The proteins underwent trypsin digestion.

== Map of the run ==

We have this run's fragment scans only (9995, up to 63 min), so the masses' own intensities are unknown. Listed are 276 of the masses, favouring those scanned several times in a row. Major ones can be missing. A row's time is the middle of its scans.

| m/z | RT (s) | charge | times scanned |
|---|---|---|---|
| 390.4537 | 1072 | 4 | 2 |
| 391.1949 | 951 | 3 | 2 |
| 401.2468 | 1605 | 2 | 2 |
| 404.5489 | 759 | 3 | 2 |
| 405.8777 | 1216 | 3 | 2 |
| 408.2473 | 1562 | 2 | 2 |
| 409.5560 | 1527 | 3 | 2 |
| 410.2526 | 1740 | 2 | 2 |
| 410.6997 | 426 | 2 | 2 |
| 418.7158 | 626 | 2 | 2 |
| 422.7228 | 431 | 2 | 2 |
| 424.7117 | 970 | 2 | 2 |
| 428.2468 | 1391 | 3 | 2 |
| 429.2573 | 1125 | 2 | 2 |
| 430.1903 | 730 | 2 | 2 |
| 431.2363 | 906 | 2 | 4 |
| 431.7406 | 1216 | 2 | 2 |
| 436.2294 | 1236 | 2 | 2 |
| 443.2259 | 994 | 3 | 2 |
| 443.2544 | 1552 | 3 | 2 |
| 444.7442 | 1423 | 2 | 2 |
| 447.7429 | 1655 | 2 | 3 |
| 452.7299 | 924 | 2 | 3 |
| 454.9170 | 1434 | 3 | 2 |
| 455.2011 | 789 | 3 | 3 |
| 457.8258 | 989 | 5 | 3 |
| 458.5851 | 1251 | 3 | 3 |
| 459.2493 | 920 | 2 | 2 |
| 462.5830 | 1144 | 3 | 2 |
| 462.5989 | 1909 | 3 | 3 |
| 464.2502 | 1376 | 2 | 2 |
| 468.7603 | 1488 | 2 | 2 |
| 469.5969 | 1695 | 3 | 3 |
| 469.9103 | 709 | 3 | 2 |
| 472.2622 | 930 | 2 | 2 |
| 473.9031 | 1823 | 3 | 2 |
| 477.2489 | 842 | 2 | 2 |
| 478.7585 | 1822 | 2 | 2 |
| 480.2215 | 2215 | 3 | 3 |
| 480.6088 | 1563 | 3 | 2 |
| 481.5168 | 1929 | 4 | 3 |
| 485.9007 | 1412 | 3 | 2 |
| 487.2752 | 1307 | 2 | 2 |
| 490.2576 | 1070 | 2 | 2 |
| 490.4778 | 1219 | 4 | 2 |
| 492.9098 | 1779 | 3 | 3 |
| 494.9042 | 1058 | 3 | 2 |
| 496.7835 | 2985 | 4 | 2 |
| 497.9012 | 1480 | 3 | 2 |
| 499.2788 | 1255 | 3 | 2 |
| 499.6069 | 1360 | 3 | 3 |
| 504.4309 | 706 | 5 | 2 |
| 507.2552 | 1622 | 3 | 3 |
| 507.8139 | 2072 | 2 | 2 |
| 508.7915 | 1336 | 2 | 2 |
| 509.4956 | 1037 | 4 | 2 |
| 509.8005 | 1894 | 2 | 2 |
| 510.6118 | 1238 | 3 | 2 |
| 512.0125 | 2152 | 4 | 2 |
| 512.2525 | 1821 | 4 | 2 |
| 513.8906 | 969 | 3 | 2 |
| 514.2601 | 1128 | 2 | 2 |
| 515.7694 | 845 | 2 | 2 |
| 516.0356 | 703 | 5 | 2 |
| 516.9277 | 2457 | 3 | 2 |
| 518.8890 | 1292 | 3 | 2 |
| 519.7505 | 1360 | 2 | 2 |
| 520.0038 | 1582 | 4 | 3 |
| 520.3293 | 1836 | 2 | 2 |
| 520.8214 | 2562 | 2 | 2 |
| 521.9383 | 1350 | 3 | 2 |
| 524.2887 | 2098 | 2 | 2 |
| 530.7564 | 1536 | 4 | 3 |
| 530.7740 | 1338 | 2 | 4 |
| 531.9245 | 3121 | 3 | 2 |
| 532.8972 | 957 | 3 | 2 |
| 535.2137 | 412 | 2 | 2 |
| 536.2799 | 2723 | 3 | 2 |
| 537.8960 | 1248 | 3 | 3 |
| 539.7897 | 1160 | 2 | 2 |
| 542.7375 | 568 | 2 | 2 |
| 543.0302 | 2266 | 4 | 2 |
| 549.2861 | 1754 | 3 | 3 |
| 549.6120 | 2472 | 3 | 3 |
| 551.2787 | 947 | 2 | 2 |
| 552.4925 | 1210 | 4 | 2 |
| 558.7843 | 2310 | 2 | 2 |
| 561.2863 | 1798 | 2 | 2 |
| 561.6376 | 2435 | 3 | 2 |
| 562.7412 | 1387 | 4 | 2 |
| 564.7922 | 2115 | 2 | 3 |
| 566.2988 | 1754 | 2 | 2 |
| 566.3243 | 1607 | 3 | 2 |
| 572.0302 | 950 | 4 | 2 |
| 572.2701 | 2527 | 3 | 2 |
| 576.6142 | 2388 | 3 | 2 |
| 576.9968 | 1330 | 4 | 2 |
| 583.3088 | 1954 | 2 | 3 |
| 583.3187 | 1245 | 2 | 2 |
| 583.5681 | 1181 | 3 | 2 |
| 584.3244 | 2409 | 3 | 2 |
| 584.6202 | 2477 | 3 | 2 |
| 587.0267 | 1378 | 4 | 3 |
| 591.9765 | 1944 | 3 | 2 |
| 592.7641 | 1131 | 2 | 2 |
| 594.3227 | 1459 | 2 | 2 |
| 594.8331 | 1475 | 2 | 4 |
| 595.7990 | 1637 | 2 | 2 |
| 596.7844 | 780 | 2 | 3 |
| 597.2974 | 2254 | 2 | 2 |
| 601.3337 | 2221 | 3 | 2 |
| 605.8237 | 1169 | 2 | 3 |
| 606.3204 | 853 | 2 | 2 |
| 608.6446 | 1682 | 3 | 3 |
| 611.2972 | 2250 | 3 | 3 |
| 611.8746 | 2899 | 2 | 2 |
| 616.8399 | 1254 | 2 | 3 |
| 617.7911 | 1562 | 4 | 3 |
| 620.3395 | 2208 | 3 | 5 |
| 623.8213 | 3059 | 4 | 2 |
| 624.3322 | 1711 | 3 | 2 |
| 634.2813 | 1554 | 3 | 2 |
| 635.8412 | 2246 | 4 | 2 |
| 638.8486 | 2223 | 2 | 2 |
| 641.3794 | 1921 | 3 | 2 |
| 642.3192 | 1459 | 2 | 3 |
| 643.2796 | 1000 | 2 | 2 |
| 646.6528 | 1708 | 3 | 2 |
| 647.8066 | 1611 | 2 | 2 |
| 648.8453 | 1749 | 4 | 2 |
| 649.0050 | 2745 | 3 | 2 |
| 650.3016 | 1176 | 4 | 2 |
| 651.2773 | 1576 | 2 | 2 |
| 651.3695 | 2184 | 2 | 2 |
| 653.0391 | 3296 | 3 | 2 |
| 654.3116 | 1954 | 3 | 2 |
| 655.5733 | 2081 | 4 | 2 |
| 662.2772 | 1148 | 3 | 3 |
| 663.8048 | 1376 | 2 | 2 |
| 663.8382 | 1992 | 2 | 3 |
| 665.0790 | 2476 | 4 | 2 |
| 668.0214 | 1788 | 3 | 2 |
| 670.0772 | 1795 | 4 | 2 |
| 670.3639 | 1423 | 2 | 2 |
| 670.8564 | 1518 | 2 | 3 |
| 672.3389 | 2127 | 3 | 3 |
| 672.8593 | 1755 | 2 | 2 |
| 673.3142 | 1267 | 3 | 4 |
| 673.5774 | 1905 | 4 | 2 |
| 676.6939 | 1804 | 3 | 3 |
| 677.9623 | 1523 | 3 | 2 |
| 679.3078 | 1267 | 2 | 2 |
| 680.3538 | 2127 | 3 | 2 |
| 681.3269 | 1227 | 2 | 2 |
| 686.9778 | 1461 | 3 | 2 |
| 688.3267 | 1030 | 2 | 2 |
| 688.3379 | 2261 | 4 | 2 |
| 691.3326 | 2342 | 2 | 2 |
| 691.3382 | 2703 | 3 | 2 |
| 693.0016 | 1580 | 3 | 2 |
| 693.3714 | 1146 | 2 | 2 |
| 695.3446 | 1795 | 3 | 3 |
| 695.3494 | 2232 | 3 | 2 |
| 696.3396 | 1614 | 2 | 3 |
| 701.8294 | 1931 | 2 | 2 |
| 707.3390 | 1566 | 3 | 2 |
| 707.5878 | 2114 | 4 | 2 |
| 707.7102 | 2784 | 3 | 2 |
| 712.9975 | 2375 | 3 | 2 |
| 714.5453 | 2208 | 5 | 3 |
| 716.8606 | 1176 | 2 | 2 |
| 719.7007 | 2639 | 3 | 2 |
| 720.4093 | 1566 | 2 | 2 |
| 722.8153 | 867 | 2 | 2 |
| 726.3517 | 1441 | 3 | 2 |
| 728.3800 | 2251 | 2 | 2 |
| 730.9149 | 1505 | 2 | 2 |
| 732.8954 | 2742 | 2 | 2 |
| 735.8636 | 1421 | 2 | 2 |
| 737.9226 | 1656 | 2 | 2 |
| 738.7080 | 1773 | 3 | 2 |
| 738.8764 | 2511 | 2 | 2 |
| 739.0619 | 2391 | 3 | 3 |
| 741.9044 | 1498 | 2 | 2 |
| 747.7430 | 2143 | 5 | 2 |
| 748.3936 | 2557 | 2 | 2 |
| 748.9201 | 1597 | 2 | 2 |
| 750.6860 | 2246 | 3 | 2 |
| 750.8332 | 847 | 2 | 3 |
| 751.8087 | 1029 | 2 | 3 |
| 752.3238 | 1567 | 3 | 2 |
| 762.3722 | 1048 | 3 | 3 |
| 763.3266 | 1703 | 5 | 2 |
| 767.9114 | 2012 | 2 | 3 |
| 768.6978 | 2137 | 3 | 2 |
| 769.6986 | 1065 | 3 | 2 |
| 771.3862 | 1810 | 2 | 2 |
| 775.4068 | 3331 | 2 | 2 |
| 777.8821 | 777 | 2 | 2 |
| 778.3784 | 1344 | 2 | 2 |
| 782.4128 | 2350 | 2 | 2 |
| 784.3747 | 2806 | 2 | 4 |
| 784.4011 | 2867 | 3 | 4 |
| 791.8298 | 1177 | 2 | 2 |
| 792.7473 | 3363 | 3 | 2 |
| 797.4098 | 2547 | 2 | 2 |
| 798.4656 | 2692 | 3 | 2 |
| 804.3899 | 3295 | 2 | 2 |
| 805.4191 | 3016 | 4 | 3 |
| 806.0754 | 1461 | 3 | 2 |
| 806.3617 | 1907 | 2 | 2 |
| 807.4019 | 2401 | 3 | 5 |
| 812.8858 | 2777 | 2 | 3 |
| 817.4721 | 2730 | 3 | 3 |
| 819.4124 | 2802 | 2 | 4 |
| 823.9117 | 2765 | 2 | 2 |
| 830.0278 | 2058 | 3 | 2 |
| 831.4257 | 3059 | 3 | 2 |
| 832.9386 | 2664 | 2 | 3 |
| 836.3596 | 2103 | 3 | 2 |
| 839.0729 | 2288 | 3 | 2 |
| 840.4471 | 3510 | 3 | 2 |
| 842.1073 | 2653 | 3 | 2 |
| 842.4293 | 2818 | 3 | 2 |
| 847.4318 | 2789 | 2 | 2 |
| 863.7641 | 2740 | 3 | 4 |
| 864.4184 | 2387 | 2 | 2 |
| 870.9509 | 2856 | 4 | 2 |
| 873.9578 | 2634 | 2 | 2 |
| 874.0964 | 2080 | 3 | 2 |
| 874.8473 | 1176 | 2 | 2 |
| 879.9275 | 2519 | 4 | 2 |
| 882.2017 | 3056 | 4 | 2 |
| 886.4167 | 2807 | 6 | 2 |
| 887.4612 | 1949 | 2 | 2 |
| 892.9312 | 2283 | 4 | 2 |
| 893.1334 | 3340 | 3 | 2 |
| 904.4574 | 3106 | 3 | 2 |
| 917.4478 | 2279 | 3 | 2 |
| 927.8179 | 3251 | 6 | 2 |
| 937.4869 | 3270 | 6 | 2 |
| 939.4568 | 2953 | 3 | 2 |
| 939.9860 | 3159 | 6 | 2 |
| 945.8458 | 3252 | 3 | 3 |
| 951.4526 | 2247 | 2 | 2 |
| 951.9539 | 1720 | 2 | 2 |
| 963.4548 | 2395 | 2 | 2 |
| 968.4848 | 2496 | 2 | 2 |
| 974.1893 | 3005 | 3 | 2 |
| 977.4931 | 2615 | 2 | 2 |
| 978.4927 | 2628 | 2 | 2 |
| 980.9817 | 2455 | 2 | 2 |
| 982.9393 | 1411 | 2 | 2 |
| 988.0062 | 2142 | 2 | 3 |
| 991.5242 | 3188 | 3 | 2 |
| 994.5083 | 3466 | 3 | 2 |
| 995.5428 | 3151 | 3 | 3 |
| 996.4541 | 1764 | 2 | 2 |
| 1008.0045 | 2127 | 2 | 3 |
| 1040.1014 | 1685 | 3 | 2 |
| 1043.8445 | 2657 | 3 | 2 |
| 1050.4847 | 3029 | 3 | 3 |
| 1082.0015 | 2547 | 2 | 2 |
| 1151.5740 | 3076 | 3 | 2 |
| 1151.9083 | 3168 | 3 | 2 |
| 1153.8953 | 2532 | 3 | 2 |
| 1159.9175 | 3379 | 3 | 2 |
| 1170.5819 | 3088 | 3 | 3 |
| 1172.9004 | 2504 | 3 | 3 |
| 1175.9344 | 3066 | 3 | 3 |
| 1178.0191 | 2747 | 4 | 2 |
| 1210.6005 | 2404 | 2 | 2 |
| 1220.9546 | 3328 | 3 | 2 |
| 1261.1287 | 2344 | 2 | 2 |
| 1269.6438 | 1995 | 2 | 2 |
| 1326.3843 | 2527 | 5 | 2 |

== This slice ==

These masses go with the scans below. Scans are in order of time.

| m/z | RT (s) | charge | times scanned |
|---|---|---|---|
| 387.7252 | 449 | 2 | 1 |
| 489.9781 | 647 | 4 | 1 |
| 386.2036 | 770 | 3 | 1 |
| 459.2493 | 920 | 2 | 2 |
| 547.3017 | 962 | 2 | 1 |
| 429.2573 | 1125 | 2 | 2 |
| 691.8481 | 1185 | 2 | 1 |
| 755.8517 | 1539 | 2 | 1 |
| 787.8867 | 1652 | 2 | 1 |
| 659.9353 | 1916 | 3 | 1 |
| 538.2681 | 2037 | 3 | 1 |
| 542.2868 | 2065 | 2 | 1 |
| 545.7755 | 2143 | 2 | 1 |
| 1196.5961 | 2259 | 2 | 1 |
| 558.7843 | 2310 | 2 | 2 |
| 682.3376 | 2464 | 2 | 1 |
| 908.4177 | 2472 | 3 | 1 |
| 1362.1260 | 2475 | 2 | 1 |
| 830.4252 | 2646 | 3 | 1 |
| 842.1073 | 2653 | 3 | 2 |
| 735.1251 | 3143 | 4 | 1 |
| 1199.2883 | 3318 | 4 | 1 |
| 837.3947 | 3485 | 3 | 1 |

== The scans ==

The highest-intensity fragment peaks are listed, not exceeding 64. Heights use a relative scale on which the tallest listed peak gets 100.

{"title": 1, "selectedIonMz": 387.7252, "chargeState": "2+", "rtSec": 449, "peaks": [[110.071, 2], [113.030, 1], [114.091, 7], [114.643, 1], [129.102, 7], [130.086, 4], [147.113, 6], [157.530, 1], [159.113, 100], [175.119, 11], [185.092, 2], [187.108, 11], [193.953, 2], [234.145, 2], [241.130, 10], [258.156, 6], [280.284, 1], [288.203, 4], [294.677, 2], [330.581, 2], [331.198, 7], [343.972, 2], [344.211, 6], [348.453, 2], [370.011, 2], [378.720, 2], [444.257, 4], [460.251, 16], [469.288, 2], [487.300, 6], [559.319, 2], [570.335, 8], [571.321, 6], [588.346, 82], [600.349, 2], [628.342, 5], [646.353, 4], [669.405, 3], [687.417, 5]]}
What each peak is:
147.113  y1+
234.145  y2+
331.198  y3+
487.300  y4+
588.346  y5+
294.677  y5++
687.417  y6+
344.211  y6++
187.108  b2+
444.257  b4+
628.342  b6+
129.102  y1-H2O+
130.086  y1-NH3+
469.288  y4-H2O+
570.335  y5-H2O+
571.321  y5-NH3+
669.405  y6-H2O+
159.113  a2+
600.349  a6+
378.720  prec-H2O++
185.092  int(PS)
258.156  int(TR)
Ranking: {"SVTRPSK": "near certain"}

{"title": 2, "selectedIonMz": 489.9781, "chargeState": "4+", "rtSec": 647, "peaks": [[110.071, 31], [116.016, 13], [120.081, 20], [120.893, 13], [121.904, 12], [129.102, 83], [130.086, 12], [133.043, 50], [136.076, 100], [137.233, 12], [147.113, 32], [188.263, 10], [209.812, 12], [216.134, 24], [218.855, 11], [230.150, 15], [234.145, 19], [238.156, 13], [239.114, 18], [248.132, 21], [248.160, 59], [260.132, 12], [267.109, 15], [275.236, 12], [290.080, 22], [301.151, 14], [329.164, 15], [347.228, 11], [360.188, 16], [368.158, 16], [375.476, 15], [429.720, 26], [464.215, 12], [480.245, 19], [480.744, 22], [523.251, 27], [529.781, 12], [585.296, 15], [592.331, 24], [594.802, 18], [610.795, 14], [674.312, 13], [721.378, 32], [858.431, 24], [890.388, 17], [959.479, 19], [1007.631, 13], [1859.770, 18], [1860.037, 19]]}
What each peak is:
147.113  y1+
248.160  y2+
347.228  y3+
592.331  y6+
721.378  y7+
858.431  y8+
429.720  y8++
959.479  y9+
480.245  y9++
529.781  y10++
674.312  y12++
216.134  b2+
360.188  b4+
523.251  b5+
129.102  y1-H2O+
130.086  y1-NH3+
230.150  y2-H2O+
585.296  y11-H2O++
239.114  int(TH)
267.109  int(HE)
290.080  int(C(cam)E)
368.158  int(THE)
110.071  immonium H
133.043  immonium C(cam)
136.076  immonium Y
480.744  y9++ iso1
Ranking: {"SKGSYSC(cam)EVTHEGSTVTK": "near certain"}

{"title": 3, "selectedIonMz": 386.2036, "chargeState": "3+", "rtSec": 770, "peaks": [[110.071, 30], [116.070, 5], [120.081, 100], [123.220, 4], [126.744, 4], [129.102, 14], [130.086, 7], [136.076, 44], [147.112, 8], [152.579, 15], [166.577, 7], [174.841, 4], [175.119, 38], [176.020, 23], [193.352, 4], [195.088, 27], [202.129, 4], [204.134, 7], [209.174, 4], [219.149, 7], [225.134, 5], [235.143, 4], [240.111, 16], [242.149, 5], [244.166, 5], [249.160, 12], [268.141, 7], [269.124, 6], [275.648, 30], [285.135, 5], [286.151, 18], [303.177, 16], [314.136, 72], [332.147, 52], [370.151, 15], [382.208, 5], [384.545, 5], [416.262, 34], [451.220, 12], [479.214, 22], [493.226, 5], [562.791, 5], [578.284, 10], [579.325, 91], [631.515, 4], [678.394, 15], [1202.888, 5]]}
What each peak is:
175.119  y1+
303.177  y2+
416.262  y3+
579.325  y4+
678.394  y5+
195.088  b2+
332.147  b3+
166.577  b3++
479.214  b4+
240.111  b4++
578.284  b5+
286.151  y2-NH3+
314.136  b3-H2O+
451.220  a4+
242.149  int(IQ)
285.135  int(HF)
110.071  immonium H
120.081  immonium F
136.076  immonium Y
Ranking: {"HGHFVYIQR": "near certain"}

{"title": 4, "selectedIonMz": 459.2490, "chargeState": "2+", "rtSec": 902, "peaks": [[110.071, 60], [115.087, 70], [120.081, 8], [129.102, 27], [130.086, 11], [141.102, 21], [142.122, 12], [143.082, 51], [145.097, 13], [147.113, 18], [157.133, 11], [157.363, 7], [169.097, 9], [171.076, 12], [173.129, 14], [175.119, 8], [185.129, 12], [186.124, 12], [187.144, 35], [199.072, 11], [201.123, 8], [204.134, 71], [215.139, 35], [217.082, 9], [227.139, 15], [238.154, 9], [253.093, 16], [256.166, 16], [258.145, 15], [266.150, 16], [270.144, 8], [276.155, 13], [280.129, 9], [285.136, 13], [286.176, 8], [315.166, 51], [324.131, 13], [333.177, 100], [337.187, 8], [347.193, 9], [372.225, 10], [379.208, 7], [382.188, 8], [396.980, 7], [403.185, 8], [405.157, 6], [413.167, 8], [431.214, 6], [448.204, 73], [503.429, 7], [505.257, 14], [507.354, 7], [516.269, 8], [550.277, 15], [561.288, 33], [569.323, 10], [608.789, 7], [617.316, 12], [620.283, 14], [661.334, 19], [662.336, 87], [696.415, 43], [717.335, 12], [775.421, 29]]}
What each peak is:
147.113  y1+
276.155  y2+
448.204  y3+
561.288  y4+
662.336  y5+
775.421  y6+
143.082  b2+
256.166  b3+
129.102  y1-H2O+
130.086  y1-NH3+
258.145  y2-H2O+
379.208  y6-H2O++
238.154  b3-H2O+
115.087  a2+
286.176  int(ALT)
Ranking: {"AALTID(cam)EK": "toss-up", "AALTIDE(cam)K": "long shot"}
Too few site-determining ions to place the modification firmly.

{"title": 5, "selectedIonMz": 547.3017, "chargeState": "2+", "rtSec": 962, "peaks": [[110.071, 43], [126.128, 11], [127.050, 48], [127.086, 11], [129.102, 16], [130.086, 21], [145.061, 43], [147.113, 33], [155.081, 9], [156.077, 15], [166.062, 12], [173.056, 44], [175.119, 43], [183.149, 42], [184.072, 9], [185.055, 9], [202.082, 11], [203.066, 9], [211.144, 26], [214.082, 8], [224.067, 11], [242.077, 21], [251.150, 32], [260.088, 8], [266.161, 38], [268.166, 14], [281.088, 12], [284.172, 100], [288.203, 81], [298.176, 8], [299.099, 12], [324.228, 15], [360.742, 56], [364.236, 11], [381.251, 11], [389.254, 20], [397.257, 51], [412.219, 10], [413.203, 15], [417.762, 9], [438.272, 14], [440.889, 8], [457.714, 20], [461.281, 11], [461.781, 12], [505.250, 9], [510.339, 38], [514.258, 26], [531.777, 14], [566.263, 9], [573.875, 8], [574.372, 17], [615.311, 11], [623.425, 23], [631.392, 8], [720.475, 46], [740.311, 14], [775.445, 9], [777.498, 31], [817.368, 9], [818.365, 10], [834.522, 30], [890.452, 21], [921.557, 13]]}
What each peak is:
147.113  y1+
284.172  y2+
397.257  y3+
510.339  y4+
623.425  y5+
720.475  y6+
360.742  y6++
777.498  y7+
389.254  y7++
834.522  y8+
417.762  y8++
921.557  y9+
461.281  y9++
173.056  b2+
260.088  b3+
129.102  y1-H2O+
130.086  y1-NH3+
266.161  y2-H2O+
242.077  b3-H2O+
299.099  b4-H2O+
566.263  b7-H2O+
145.061  a2+
127.086  int(GP-CO)
155.081  int(GP)
183.149  int(PL-CO)
184.072  int(SGG-H2O)
185.055  int(DS-H2O)
202.082  int(SGG)
203.066  int(DS)
211.144  int(PL)
251.150  int(IH)
268.166  int(GPL)
324.228  int(PLI)
364.236  int(IIH)
381.251  int(GPLI)
574.372  int(PLIIH)
110.071  immonium H
461.781  y9++ iso1
Ranking: {"GDSGGPLIIHK": "near certain"}

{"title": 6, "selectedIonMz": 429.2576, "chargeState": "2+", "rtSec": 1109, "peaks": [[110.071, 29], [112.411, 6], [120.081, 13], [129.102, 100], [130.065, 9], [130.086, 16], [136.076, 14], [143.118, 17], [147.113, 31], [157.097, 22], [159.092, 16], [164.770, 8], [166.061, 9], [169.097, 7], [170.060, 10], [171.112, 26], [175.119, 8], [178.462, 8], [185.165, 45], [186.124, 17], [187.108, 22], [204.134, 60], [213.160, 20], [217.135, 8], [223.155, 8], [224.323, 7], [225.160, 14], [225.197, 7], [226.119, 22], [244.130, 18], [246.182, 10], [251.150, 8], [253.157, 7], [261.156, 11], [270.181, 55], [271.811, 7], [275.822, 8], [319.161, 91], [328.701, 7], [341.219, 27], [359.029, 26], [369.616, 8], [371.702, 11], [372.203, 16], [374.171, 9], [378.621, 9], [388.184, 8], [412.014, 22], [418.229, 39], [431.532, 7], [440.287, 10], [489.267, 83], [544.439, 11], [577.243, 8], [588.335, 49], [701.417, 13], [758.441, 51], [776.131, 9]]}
What each peak is:
147.113  y1+
319.161  y2+
418.229  y3+
489.267  y4+
588.335  y5+
701.417  y6+
758.441  y7+
157.097  b2+
270.181  b3+
440.287  b5+
130.086  y1-NH3+
129.102  a2+
143.118  int(GL-CO)
171.112  int(GL)
185.165  int(LV-CO)
213.160  int(LV)
341.219  int(GLVA)
Ranking: {"VGLVAVD(cam)K": "toss-up", "VGLVAVDK(cam)": "long shot"}
Too few site-determining ions to place the modification firmly.

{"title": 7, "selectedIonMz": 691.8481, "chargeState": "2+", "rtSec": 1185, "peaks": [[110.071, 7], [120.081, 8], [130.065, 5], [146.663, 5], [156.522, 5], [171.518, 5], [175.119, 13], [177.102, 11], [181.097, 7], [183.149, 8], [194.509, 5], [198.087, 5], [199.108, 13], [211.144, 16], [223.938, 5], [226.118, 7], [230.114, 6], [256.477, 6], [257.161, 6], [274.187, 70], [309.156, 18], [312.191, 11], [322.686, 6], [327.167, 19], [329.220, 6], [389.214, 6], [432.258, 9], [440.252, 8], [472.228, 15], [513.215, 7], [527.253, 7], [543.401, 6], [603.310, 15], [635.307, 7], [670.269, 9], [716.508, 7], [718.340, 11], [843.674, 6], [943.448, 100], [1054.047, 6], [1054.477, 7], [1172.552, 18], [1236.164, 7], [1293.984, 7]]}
What each peak is:
175.119  y1+
274.187  y2+
389.214  y3+
603.310  y5+
718.340  y6+
943.448  y8+
472.228  y8++
1172.552  y10+
635.307  y11++
211.144  b2+
312.191  b3+
440.252  b4+
257.161  y2-NH3+
1054.477  y9-NH3+
527.253  y9-H2O++
183.149  a2+
181.097  int(PT-H2O)
199.108  int(PT)
226.118  int(QP)
230.114  int(TQ)
309.156  int(PTQ-H2O)
327.167  int(PTQ)
670.269  int(PQDVDD)
Ranking: {"LPTQPQDVDDVR": "near certain"}

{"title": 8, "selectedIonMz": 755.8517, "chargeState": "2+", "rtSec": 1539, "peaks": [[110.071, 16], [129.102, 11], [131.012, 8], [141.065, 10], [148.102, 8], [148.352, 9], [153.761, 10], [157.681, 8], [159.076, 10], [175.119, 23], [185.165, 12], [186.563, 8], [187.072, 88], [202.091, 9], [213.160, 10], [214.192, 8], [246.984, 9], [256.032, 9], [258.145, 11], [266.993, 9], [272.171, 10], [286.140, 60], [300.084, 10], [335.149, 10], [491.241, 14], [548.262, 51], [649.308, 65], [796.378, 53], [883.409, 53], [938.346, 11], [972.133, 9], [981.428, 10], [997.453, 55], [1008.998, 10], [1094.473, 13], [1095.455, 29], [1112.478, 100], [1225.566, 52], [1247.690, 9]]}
What each peak is:
175.119  y1+
335.149  y2+
491.241  y4+
548.262  y5+
649.308  y6+
796.378  y7+
883.409  y8+
997.453  y9+
1112.478  y10+
1225.566  y11+
187.072  b2+
286.140  b3+
1094.473  y10-H2O+
1095.455  y10-NH3+
159.076  a2+
258.145  a3+
185.165  int(VL-CO)
213.160  int(VL)
Ranking: {"GEVLDNSFTGGVC(cam)R": "near certain"}

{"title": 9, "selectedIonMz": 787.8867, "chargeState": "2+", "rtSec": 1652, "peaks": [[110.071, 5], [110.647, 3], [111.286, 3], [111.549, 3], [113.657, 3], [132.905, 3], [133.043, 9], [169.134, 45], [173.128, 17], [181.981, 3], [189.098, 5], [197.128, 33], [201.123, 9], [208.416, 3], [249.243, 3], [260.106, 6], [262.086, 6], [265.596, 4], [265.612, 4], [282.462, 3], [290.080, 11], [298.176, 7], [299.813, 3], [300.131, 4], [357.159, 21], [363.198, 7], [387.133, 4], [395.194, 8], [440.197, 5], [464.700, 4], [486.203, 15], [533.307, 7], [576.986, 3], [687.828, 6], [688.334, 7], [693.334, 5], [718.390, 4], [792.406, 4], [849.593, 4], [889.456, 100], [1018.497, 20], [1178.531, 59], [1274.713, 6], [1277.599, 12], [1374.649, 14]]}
What each peak is:
363.198  y3+
533.307  y5+
693.334  y6+
792.406  y7+
889.456  y8+
1018.497  y9+
1178.531  y10+
1277.599  y11+
1374.649  y12+
687.828  y12++
201.123  b2+
298.176  b3+
173.128  a2+
169.134  int(PV-CO)
197.128  int(PV)
260.106  int(VC(cam))
262.086  int(C(cam)E-CO)
290.080  int(C(cam)E)
357.159  int(PVC(cam))
387.133  int(C(cam)EP)
486.203  int(PVC(cam)E)
133.043  immonium C(cam)
688.334  y12++ iso1
Ranking: {"SLPVC(cam)EPVC(cam)GISTR": "near certain"}

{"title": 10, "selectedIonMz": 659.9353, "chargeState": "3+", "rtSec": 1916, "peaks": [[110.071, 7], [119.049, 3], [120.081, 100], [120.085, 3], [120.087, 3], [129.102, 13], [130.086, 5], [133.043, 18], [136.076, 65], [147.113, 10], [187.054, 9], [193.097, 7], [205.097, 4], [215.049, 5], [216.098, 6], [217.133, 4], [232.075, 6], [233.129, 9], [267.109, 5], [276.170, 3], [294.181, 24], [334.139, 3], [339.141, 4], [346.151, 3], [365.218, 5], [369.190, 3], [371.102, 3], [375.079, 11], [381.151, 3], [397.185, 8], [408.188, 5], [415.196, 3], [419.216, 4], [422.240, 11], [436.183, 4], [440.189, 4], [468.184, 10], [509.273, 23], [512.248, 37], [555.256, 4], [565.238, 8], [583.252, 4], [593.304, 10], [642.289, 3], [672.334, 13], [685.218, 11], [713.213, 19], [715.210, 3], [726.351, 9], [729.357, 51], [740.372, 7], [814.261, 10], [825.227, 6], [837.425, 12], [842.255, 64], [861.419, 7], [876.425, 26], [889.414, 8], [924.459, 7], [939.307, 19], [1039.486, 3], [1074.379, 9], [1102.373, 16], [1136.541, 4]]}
What each peak is:
147.113  y1+
294.181  y2+
365.218  y3+
422.240  y4+
509.273  y5+
672.334  y6+
729.357  y7+
876.425  y8+
1039.486  y9+
1136.541  y10+
232.075  b2+
713.213  b6+
842.255  b7+
939.307  b8+
1102.373  b9+
129.102  y1-H2O+
130.086  y1-NH3+
276.170  y2-H2O+
825.227  b7-NH3+
133.043  a1+
685.218  a6+
814.261  a7+
1074.379  a9+
205.097  int(FG)
216.098  int(SGA)
267.109  int(HE)
110.071  immonium H
120.081  immonium F
136.076  immonium Y
Ranking: {"C(cam)AC(cam)SN(-nh3)HEPYFGYSGAFK": "likely"}

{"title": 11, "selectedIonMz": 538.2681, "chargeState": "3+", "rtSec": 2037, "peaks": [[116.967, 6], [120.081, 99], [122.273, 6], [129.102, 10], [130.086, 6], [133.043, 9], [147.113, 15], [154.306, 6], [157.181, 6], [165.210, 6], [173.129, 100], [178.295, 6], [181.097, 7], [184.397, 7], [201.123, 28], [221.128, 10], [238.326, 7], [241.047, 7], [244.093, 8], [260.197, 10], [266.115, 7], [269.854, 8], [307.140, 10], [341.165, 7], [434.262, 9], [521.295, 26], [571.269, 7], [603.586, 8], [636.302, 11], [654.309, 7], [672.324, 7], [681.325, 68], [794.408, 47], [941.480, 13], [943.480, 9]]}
What each peak is:
147.113  y1+
260.197  y2+
434.262  y4+
521.295  y5+
681.325  y6+
341.165  y6++
794.408  y7+
941.480  y8+
201.123  b2+
571.269  b6+
672.324  b7+
129.102  y1-H2O+
130.086  y1-NH3+
654.309  b7-H2O+
173.129  a2+
120.081  immonium F
133.043  immonium C(cam)
Ranking: {"SLEGPSTFLC(cam)SSSLK": "near certain"}

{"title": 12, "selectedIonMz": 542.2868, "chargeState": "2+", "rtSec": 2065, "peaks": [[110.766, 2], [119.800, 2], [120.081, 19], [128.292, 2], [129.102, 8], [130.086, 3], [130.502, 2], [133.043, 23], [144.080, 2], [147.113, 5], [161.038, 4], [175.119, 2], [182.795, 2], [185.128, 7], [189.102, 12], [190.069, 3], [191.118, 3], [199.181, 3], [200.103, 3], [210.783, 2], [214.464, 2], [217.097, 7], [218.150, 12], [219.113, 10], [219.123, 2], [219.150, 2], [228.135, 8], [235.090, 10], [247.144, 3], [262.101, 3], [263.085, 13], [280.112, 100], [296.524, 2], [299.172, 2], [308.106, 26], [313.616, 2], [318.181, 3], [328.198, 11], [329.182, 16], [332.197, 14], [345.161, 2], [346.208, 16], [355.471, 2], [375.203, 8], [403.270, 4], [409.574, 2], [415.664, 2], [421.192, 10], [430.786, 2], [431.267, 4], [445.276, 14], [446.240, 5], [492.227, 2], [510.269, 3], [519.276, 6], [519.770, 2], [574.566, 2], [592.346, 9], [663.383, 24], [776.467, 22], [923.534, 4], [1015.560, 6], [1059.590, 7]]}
What each peak is:
147.113  y1+
218.150  y2+
346.208  y3+
445.276  y4+
592.346  y5+
663.383  y6+
332.197  y6++
776.467  y7+
923.534  y8+
308.106  b2+
421.192  b3+
492.227  b4+
129.102  y1-H2O+
130.086  y1-NH3+
328.198  y3-H2O+
329.182  y3-NH3+
133.043  a1+
280.112  a2+
185.128  int(LA)
191.118  int(AF-CO)
200.103  int(QA)
219.113  int(AF)
219.150  int(FV-CO)
228.135  int(VQ)
247.144  int(FV)
299.172  int(VQA)
318.181  int(AFV)
375.203  int(FVQ)
431.267  int(LAFV)
446.240  int(AFVQ)
120.081  immonium F
Ranking: {"C(cam)FLAFVQAK": "near certain"}

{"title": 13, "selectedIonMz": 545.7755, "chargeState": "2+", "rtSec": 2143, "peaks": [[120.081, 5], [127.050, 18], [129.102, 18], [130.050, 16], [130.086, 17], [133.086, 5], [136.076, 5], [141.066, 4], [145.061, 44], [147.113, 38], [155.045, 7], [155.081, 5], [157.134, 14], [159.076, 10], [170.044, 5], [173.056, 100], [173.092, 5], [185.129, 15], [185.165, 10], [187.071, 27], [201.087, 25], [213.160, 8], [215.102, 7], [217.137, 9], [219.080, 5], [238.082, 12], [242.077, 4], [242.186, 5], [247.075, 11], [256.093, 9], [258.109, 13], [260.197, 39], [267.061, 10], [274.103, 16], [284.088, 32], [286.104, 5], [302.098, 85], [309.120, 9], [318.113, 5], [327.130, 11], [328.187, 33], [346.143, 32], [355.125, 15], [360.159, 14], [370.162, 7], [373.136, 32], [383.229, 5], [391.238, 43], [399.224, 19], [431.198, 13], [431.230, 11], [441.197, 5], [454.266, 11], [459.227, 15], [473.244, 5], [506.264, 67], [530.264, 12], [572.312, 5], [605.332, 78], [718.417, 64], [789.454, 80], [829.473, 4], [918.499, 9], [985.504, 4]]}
What each peak is:
147.113  y1+
260.197  y2+
391.238  y3+
506.264  y4+
605.332  y5+
718.417  y6+
789.454  y7+
918.499  y8+
173.056  b2+
302.098  b3+
373.136  b4+
129.102  y1-H2O+
130.086  y1-NH3+
242.186  y2-H2O+
155.045  b2-H2O+
284.088  b3-H2O+
355.125  b4-H2O+
145.061  a2+
274.103  a3+
157.134  int(AL-CO)
159.076  int(GE-CO)
173.092  int(EA-CO)
185.129  int(AL)
185.165  int(LV-CO)
187.071  int(GE)
201.087  int(EA)
213.160  int(LV)
215.102  int(VD)
219.080  int(DM-CO)
247.075  int(DM)
258.109  int(GEA)
328.187  int(LVD)
346.143  int(VDM)
360.159  int(DML)
399.224  int(ALVD)
459.227  int(LVDM)
Ranking: {"DGEALVDMLK": "near certain"}

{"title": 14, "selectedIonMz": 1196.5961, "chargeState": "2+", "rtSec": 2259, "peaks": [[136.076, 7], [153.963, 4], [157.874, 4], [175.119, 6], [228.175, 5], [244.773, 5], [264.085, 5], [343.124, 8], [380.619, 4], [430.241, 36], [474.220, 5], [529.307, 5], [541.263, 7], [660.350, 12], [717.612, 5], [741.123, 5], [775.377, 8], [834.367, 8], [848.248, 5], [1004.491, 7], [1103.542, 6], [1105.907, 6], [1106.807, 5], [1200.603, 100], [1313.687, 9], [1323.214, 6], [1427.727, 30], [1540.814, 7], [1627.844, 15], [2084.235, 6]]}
What each peak is:
175.119  y1+
430.241  y4+
529.307  y5+
660.350  y6+
775.377  y7+
1004.491  y9+
1103.542  y10+
1200.603  y11+
1313.687  y12+
1427.727  y13+
1540.814  y14+
1627.844  y15+
474.220  b5+
834.367  b8-H2O+
541.263  int(PVTQD)
136.076  immonium Y
Ranking: {"LSDSAYQSINIPVTQDMVPSAR": "near certain"}

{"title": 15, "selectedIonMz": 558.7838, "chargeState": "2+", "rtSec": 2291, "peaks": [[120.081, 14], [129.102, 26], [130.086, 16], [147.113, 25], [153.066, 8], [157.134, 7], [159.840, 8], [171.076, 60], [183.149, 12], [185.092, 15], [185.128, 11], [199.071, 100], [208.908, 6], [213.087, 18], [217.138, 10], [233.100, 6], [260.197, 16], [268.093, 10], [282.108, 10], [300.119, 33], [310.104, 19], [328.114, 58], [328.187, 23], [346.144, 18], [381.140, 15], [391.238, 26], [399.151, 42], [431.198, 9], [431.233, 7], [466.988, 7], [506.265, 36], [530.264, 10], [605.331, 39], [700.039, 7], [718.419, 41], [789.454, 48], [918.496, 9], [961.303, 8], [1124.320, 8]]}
Compared with scan 13, this peptide measures about 26.02 Da heavier. Recurring here: scan 13's y1+, y2+, y3+, y4+, y5+, y6+, y7+ and y8+. Moved by the same mass: that scan's b2+ to 199.071, b3+ to 328.114, b4+ to 399.151.
What each peak is:
147.113  y1+
260.197  y2+
391.238  y3+
506.265  y4+
605.331  y5+
718.419  y6+
789.454  y7+
918.496  y8+
199.071  b2+
328.114  b3+
399.151  b4+
129.102  y1-H2O+
130.086  y1-NH3+
310.104  b3-H2O+
381.140  b4-H2O+
171.076  a2+
300.119  a3+
157.134  int(AL-CO)
185.128  int(AL)
328.187  int(LVD)
346.144  int(VDM)
Ranking: {"(+26)-DGEALVDMLK": "very likely"}

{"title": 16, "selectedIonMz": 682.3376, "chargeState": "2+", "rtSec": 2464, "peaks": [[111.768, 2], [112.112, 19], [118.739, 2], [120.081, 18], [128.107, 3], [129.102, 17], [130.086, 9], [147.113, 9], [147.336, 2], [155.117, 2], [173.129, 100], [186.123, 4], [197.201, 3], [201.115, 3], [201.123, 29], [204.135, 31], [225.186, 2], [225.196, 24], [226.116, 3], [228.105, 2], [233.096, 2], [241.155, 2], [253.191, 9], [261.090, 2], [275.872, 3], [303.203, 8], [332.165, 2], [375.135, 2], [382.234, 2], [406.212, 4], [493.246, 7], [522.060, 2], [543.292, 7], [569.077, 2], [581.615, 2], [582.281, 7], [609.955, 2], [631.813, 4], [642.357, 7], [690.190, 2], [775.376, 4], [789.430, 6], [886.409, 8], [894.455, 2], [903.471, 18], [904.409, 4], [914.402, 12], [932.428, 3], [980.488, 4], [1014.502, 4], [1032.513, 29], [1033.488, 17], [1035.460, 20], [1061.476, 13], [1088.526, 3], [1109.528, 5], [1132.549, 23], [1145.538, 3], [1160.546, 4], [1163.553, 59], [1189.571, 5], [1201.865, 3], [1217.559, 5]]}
What each peak is: nothing assigned
Ranking: no reliable match

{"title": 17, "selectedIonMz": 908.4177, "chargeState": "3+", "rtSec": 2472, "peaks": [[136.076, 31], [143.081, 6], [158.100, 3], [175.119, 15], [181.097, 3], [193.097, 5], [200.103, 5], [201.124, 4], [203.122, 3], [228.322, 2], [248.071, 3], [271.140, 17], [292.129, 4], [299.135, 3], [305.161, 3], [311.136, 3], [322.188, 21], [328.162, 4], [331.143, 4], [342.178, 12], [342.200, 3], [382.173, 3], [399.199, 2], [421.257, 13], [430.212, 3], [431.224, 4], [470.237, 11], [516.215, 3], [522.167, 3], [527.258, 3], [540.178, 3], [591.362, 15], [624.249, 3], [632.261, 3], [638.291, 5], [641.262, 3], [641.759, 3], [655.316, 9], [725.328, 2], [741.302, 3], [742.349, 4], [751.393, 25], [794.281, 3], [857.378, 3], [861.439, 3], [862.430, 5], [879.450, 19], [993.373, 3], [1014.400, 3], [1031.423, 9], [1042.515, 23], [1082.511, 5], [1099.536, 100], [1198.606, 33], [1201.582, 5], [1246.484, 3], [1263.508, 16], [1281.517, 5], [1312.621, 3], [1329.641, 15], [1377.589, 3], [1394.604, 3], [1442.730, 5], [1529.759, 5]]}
What each peak is:
175.119  y1+
322.188  y2+
421.257  y3+
591.362  y5+
751.393  y6+
879.450  y7+
1042.515  y8+
1099.536  y9+
1198.606  y10+
1329.641  y11+
1442.730  y12+
1529.759  y13+
143.081  b2+
271.140  b3+
342.178  b4+
470.237  b5+
527.258  b6+
655.316  b7+
742.349  b8+
1031.423  b10+
1281.517  b12+
1394.604  b13+
305.161  y2-NH3+
862.430  y7-NH3+
1082.511  y9-NH3+
1312.621  y11-NH3+
638.291  b7-NH3+
725.328  b8-NH3+
1014.400  b10-NH3+
1263.508  b12-H2O+
200.103  int(AQ)
201.124  int(SL)
248.071  int(SC(cam))
292.129  int(YQ)
328.162  int(QAQ)
331.143  int(C(cam)GL)
399.199  int(AQAQ)
430.212  int(C(cam)GLV)
540.178  int(SC(cam)EY)
136.076  immonium Y
Ranking: {"AAQAQGQSC(cam)EYSLMVGYQC(cam)GLVFR": "near certain"}

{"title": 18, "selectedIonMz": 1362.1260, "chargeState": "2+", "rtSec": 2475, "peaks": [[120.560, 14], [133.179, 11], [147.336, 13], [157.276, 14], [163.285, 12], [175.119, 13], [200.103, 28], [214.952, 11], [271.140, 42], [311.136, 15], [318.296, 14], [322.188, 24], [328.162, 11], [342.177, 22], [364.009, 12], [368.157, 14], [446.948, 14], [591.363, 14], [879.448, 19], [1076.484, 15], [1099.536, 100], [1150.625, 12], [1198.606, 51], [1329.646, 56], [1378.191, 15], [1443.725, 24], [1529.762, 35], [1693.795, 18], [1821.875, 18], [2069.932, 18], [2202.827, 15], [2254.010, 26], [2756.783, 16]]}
Same neutral mass as scan 17, in a different charge state and at about the same time. Recurring here: scan 17's y1+, y2+, y5+, y7+, y9+, y10+, y11+ and y13+.
What each peak is:
175.119  y1+
322.188  y2+
591.363  y5+
879.448  y7+
1099.536  y9+
1198.606  y10+
1329.646  y11+
1529.762  y13+
1821.875  y15+
2254.010  y19+
271.140  b3+
342.177  b4+
200.103  int(AQ)
328.162  int(QAQ)
Ranking: {"AAQAQGQSC(cam)EYSLMVGYQC(cam)GLVFR": "near certain"}

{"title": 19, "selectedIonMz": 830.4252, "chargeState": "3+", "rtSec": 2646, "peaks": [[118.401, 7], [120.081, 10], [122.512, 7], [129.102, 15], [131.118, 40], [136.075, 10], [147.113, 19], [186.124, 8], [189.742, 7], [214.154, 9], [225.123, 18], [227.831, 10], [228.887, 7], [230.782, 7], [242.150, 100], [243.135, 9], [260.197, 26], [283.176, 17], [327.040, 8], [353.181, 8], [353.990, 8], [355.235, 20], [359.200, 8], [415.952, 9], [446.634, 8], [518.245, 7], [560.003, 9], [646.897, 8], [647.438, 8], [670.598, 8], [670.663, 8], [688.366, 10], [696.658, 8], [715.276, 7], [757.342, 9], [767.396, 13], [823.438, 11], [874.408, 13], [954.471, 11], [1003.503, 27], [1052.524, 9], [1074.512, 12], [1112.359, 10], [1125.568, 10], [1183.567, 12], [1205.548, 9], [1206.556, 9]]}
What each peak is:
147.113  y1+
260.197  y2+
767.396  y7+
1074.512  y10+
1205.548  y11+
1003.503  y18++
242.150  b2+
355.235  b3+
129.102  y1-H2O+
225.123  b2-NH3+
214.154  a2+
186.124  int(GK)
243.135  int(LE)
283.176  int(PGK)
688.366  int(PGKEYL)
136.075  immonium Y
1206.556  y11+ iso1
Ranking: {"LQLEPGKEYLIMGLDGATYDLK plus a sodium ion in place of a proton (+21.982 Da), site not determined": "toss-up"}

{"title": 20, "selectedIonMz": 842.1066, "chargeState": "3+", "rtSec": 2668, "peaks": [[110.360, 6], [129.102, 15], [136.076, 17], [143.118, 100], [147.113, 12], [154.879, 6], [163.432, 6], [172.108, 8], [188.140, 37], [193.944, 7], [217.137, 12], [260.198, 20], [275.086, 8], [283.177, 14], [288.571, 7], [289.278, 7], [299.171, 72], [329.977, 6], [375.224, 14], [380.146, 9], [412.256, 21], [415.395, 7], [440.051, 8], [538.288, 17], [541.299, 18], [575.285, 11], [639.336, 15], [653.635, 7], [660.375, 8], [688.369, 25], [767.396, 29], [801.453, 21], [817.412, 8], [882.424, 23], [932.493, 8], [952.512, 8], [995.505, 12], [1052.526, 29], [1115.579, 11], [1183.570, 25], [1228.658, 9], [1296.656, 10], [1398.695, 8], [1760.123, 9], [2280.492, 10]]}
What each peak is:
147.113  y1+
260.198  y2+
375.224  y3+
538.288  y4+
639.336  y5+
767.396  y7+
882.424  y8+
995.505  y9+
1052.526  y10+
1183.570  y11+
1296.656  y12+
299.171  b2+
412.256  b3+
541.299  b4+
952.512  b8+
1115.579  b9+
1228.658  b10+
129.102  y1-H2O+
143.118  a1+
283.177  int(PGK)
380.146  int(TYD)
575.285  int(PGKEY)
688.369  int(PGKEYL)
136.076  immonium Y
Ranking: {"(cam)-LQLEPGKEYLIMGLDGATYDLK": "likely"}

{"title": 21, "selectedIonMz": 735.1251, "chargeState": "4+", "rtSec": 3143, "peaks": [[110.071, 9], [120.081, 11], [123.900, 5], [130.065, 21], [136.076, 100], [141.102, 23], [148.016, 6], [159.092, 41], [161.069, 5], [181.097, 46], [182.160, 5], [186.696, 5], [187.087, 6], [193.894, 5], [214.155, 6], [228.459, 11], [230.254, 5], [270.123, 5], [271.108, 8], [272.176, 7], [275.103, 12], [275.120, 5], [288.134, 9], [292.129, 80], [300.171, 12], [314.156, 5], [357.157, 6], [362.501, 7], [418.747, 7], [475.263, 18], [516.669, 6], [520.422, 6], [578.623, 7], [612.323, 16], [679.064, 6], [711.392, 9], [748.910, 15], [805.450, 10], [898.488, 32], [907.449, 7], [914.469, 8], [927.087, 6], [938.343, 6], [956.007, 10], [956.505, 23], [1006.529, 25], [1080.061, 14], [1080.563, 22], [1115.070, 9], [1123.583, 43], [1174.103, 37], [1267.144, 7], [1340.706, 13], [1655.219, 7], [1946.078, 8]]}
What each peak is:
475.263  y4+
612.323  y5+
711.392  y6+
1340.706  y12+
748.910  y13++
805.450  y14++
898.488  y15++
956.007  y16++
1006.529  y17++
1080.061  y18++
1123.583  y19++
1174.103  y20++
1267.144  y21++
292.129  b2+
1115.070  y19-NH3++
275.103  b2-NH3+
270.123  int(WT-H2O)
272.176  int(IW-CO)
288.134  int(WT)
300.171  int(IW)
110.071  immonium H
120.081  immonium F
136.076  immonium Y
159.092  immonium W
956.505  y16++ iso1
1080.563  y18++ iso1
Ranking: {"YQIWTSFTDWLRPGFQTVVHSVNR": "near certain"}

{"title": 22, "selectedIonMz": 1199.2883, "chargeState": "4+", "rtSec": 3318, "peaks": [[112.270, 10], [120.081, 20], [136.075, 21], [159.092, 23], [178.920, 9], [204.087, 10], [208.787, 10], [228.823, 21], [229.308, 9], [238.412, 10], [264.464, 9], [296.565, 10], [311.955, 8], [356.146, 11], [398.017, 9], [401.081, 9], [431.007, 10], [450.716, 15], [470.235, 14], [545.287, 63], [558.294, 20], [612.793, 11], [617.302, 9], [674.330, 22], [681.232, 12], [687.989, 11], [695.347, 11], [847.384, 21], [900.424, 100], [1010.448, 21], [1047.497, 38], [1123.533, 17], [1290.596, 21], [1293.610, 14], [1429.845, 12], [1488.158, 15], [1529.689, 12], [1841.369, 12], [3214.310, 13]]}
What each peak is:
545.287  y4+
674.330  y5+
900.424  y7+
450.716  y7++
1047.497  y8+
1290.596  y10+
1488.158  y25++
470.235  b4+
617.302  b5+
356.146  int(PEE)
558.294  int(PPSLY)
120.081  immonium F
136.075  immonium Y
159.092  immonium W
Ranking: {"VNQQFLYNC(cam)DQYFVPPSLYSSDYLTC(cam)TAEGWFPEEPC(cam)LR": "toss-up"}

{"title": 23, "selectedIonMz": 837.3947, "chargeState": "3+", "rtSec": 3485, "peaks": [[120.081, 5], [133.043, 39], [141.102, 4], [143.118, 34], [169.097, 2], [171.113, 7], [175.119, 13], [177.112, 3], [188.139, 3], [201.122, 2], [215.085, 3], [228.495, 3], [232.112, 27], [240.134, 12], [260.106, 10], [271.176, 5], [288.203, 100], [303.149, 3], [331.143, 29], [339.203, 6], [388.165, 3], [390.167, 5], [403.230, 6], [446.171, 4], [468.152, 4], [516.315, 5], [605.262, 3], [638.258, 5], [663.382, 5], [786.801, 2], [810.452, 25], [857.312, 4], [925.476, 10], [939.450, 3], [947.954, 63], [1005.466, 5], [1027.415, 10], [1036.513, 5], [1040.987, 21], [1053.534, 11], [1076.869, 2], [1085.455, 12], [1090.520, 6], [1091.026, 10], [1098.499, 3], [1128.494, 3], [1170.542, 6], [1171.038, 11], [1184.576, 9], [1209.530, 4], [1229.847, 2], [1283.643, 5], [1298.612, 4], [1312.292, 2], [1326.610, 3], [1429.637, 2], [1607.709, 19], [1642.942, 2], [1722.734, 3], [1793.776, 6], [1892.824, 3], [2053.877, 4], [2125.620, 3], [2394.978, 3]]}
What each peak is:
175.119  y1+
288.203  y2+
403.230  y3+
516.315  y4+
663.382  y5+
810.452  y6+
925.476  y7+
1053.534  y8+
1184.576  y9+
1283.643  y10+
947.954  y15++
1005.466  y16++
1040.987  y17++
1090.520  y18++
1170.542  y19++
171.113  b2+
331.143  b3+
1027.415  b9+
1326.610  b12+
271.176  y2-NH3+
1036.513  y8-NH3+
939.450  y15-NH3++
1209.530  b11-H2O+
143.118  a2+
303.149  a3+
1298.612  a12+
201.122  int(VT)
232.112  int(C(cam)V-CO)
260.106  int(C(cam)V)
446.171  int(C(cam)VAD)
120.081  immonium F
133.043  immonium C(cam)
1091.026  y18++ iso1
1171.038  y19++ iso1
Ranking: {"GIC(cam)VADPYEVTVMQDFFIDLR and a sodium ion in place of a proton (+21.982 Da), position not fixed by the fragments": "very likely"}

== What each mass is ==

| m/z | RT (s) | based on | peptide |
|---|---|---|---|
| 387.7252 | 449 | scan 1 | SVTRPSK |
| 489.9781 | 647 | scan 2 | SKGSYSC(cam)EVTHEGSTVTK |
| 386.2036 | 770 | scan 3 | HGHFVYIQR |
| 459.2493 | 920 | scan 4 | AALTID(cam)EK (only a guess) |
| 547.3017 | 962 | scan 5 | GDSGGPLIIHK |
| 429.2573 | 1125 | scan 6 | VGLVAVD(cam)K (uncertain) |
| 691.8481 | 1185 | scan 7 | LPTQPQDVDDVR |
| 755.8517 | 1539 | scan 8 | GEVLDNSFTGGVC(cam)R |
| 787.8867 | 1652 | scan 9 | SLPVC(cam)EPVC(cam)GISTR |
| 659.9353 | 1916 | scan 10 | C(cam)AC(cam)SN(-nh3)HEPYFGYSGAFK (uncertain) |
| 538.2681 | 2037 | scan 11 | SLEGPSTFLC(cam)SSSLK |
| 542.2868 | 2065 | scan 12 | C(cam)FLAFVQAK |
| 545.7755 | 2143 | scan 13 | DGEALVDMLK |
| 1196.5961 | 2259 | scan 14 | LSDSAYQSINIPVTQDMVPSAR |
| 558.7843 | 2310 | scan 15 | (+26)-DGEALVDMLK |
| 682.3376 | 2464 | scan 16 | unassigned |
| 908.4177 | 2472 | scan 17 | AAQAQGQSC(cam)EYSLMVGYQC(cam)GLVFR |
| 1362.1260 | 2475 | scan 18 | AAQAQGQSC(cam)EYSLMVGYQC(cam)GLVFR |
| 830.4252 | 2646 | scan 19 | LQLEPGKEYLIMGLDGATYDLK and a sodium ion in place of a proton (+21.982 Da), position not fixed by the fragments (only a guess) |
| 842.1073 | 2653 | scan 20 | (cam)-LQLEPGKEYLIMGLDGATYDLK (uncertain) |
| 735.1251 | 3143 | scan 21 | YQIWTSFTDWLRPGFQTVVHSVNR |
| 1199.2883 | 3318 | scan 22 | VNQQFLYNC(cam)DQYFVPPSLYSSDYLTC(cam)TAEGWFPEEPC(cam)LR (uncertain) |
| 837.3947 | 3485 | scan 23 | GIC(cam)VADPYEVTVMQDFFIDLR plus a sodium ion in place of a proton (+21.982 Da), site not determined |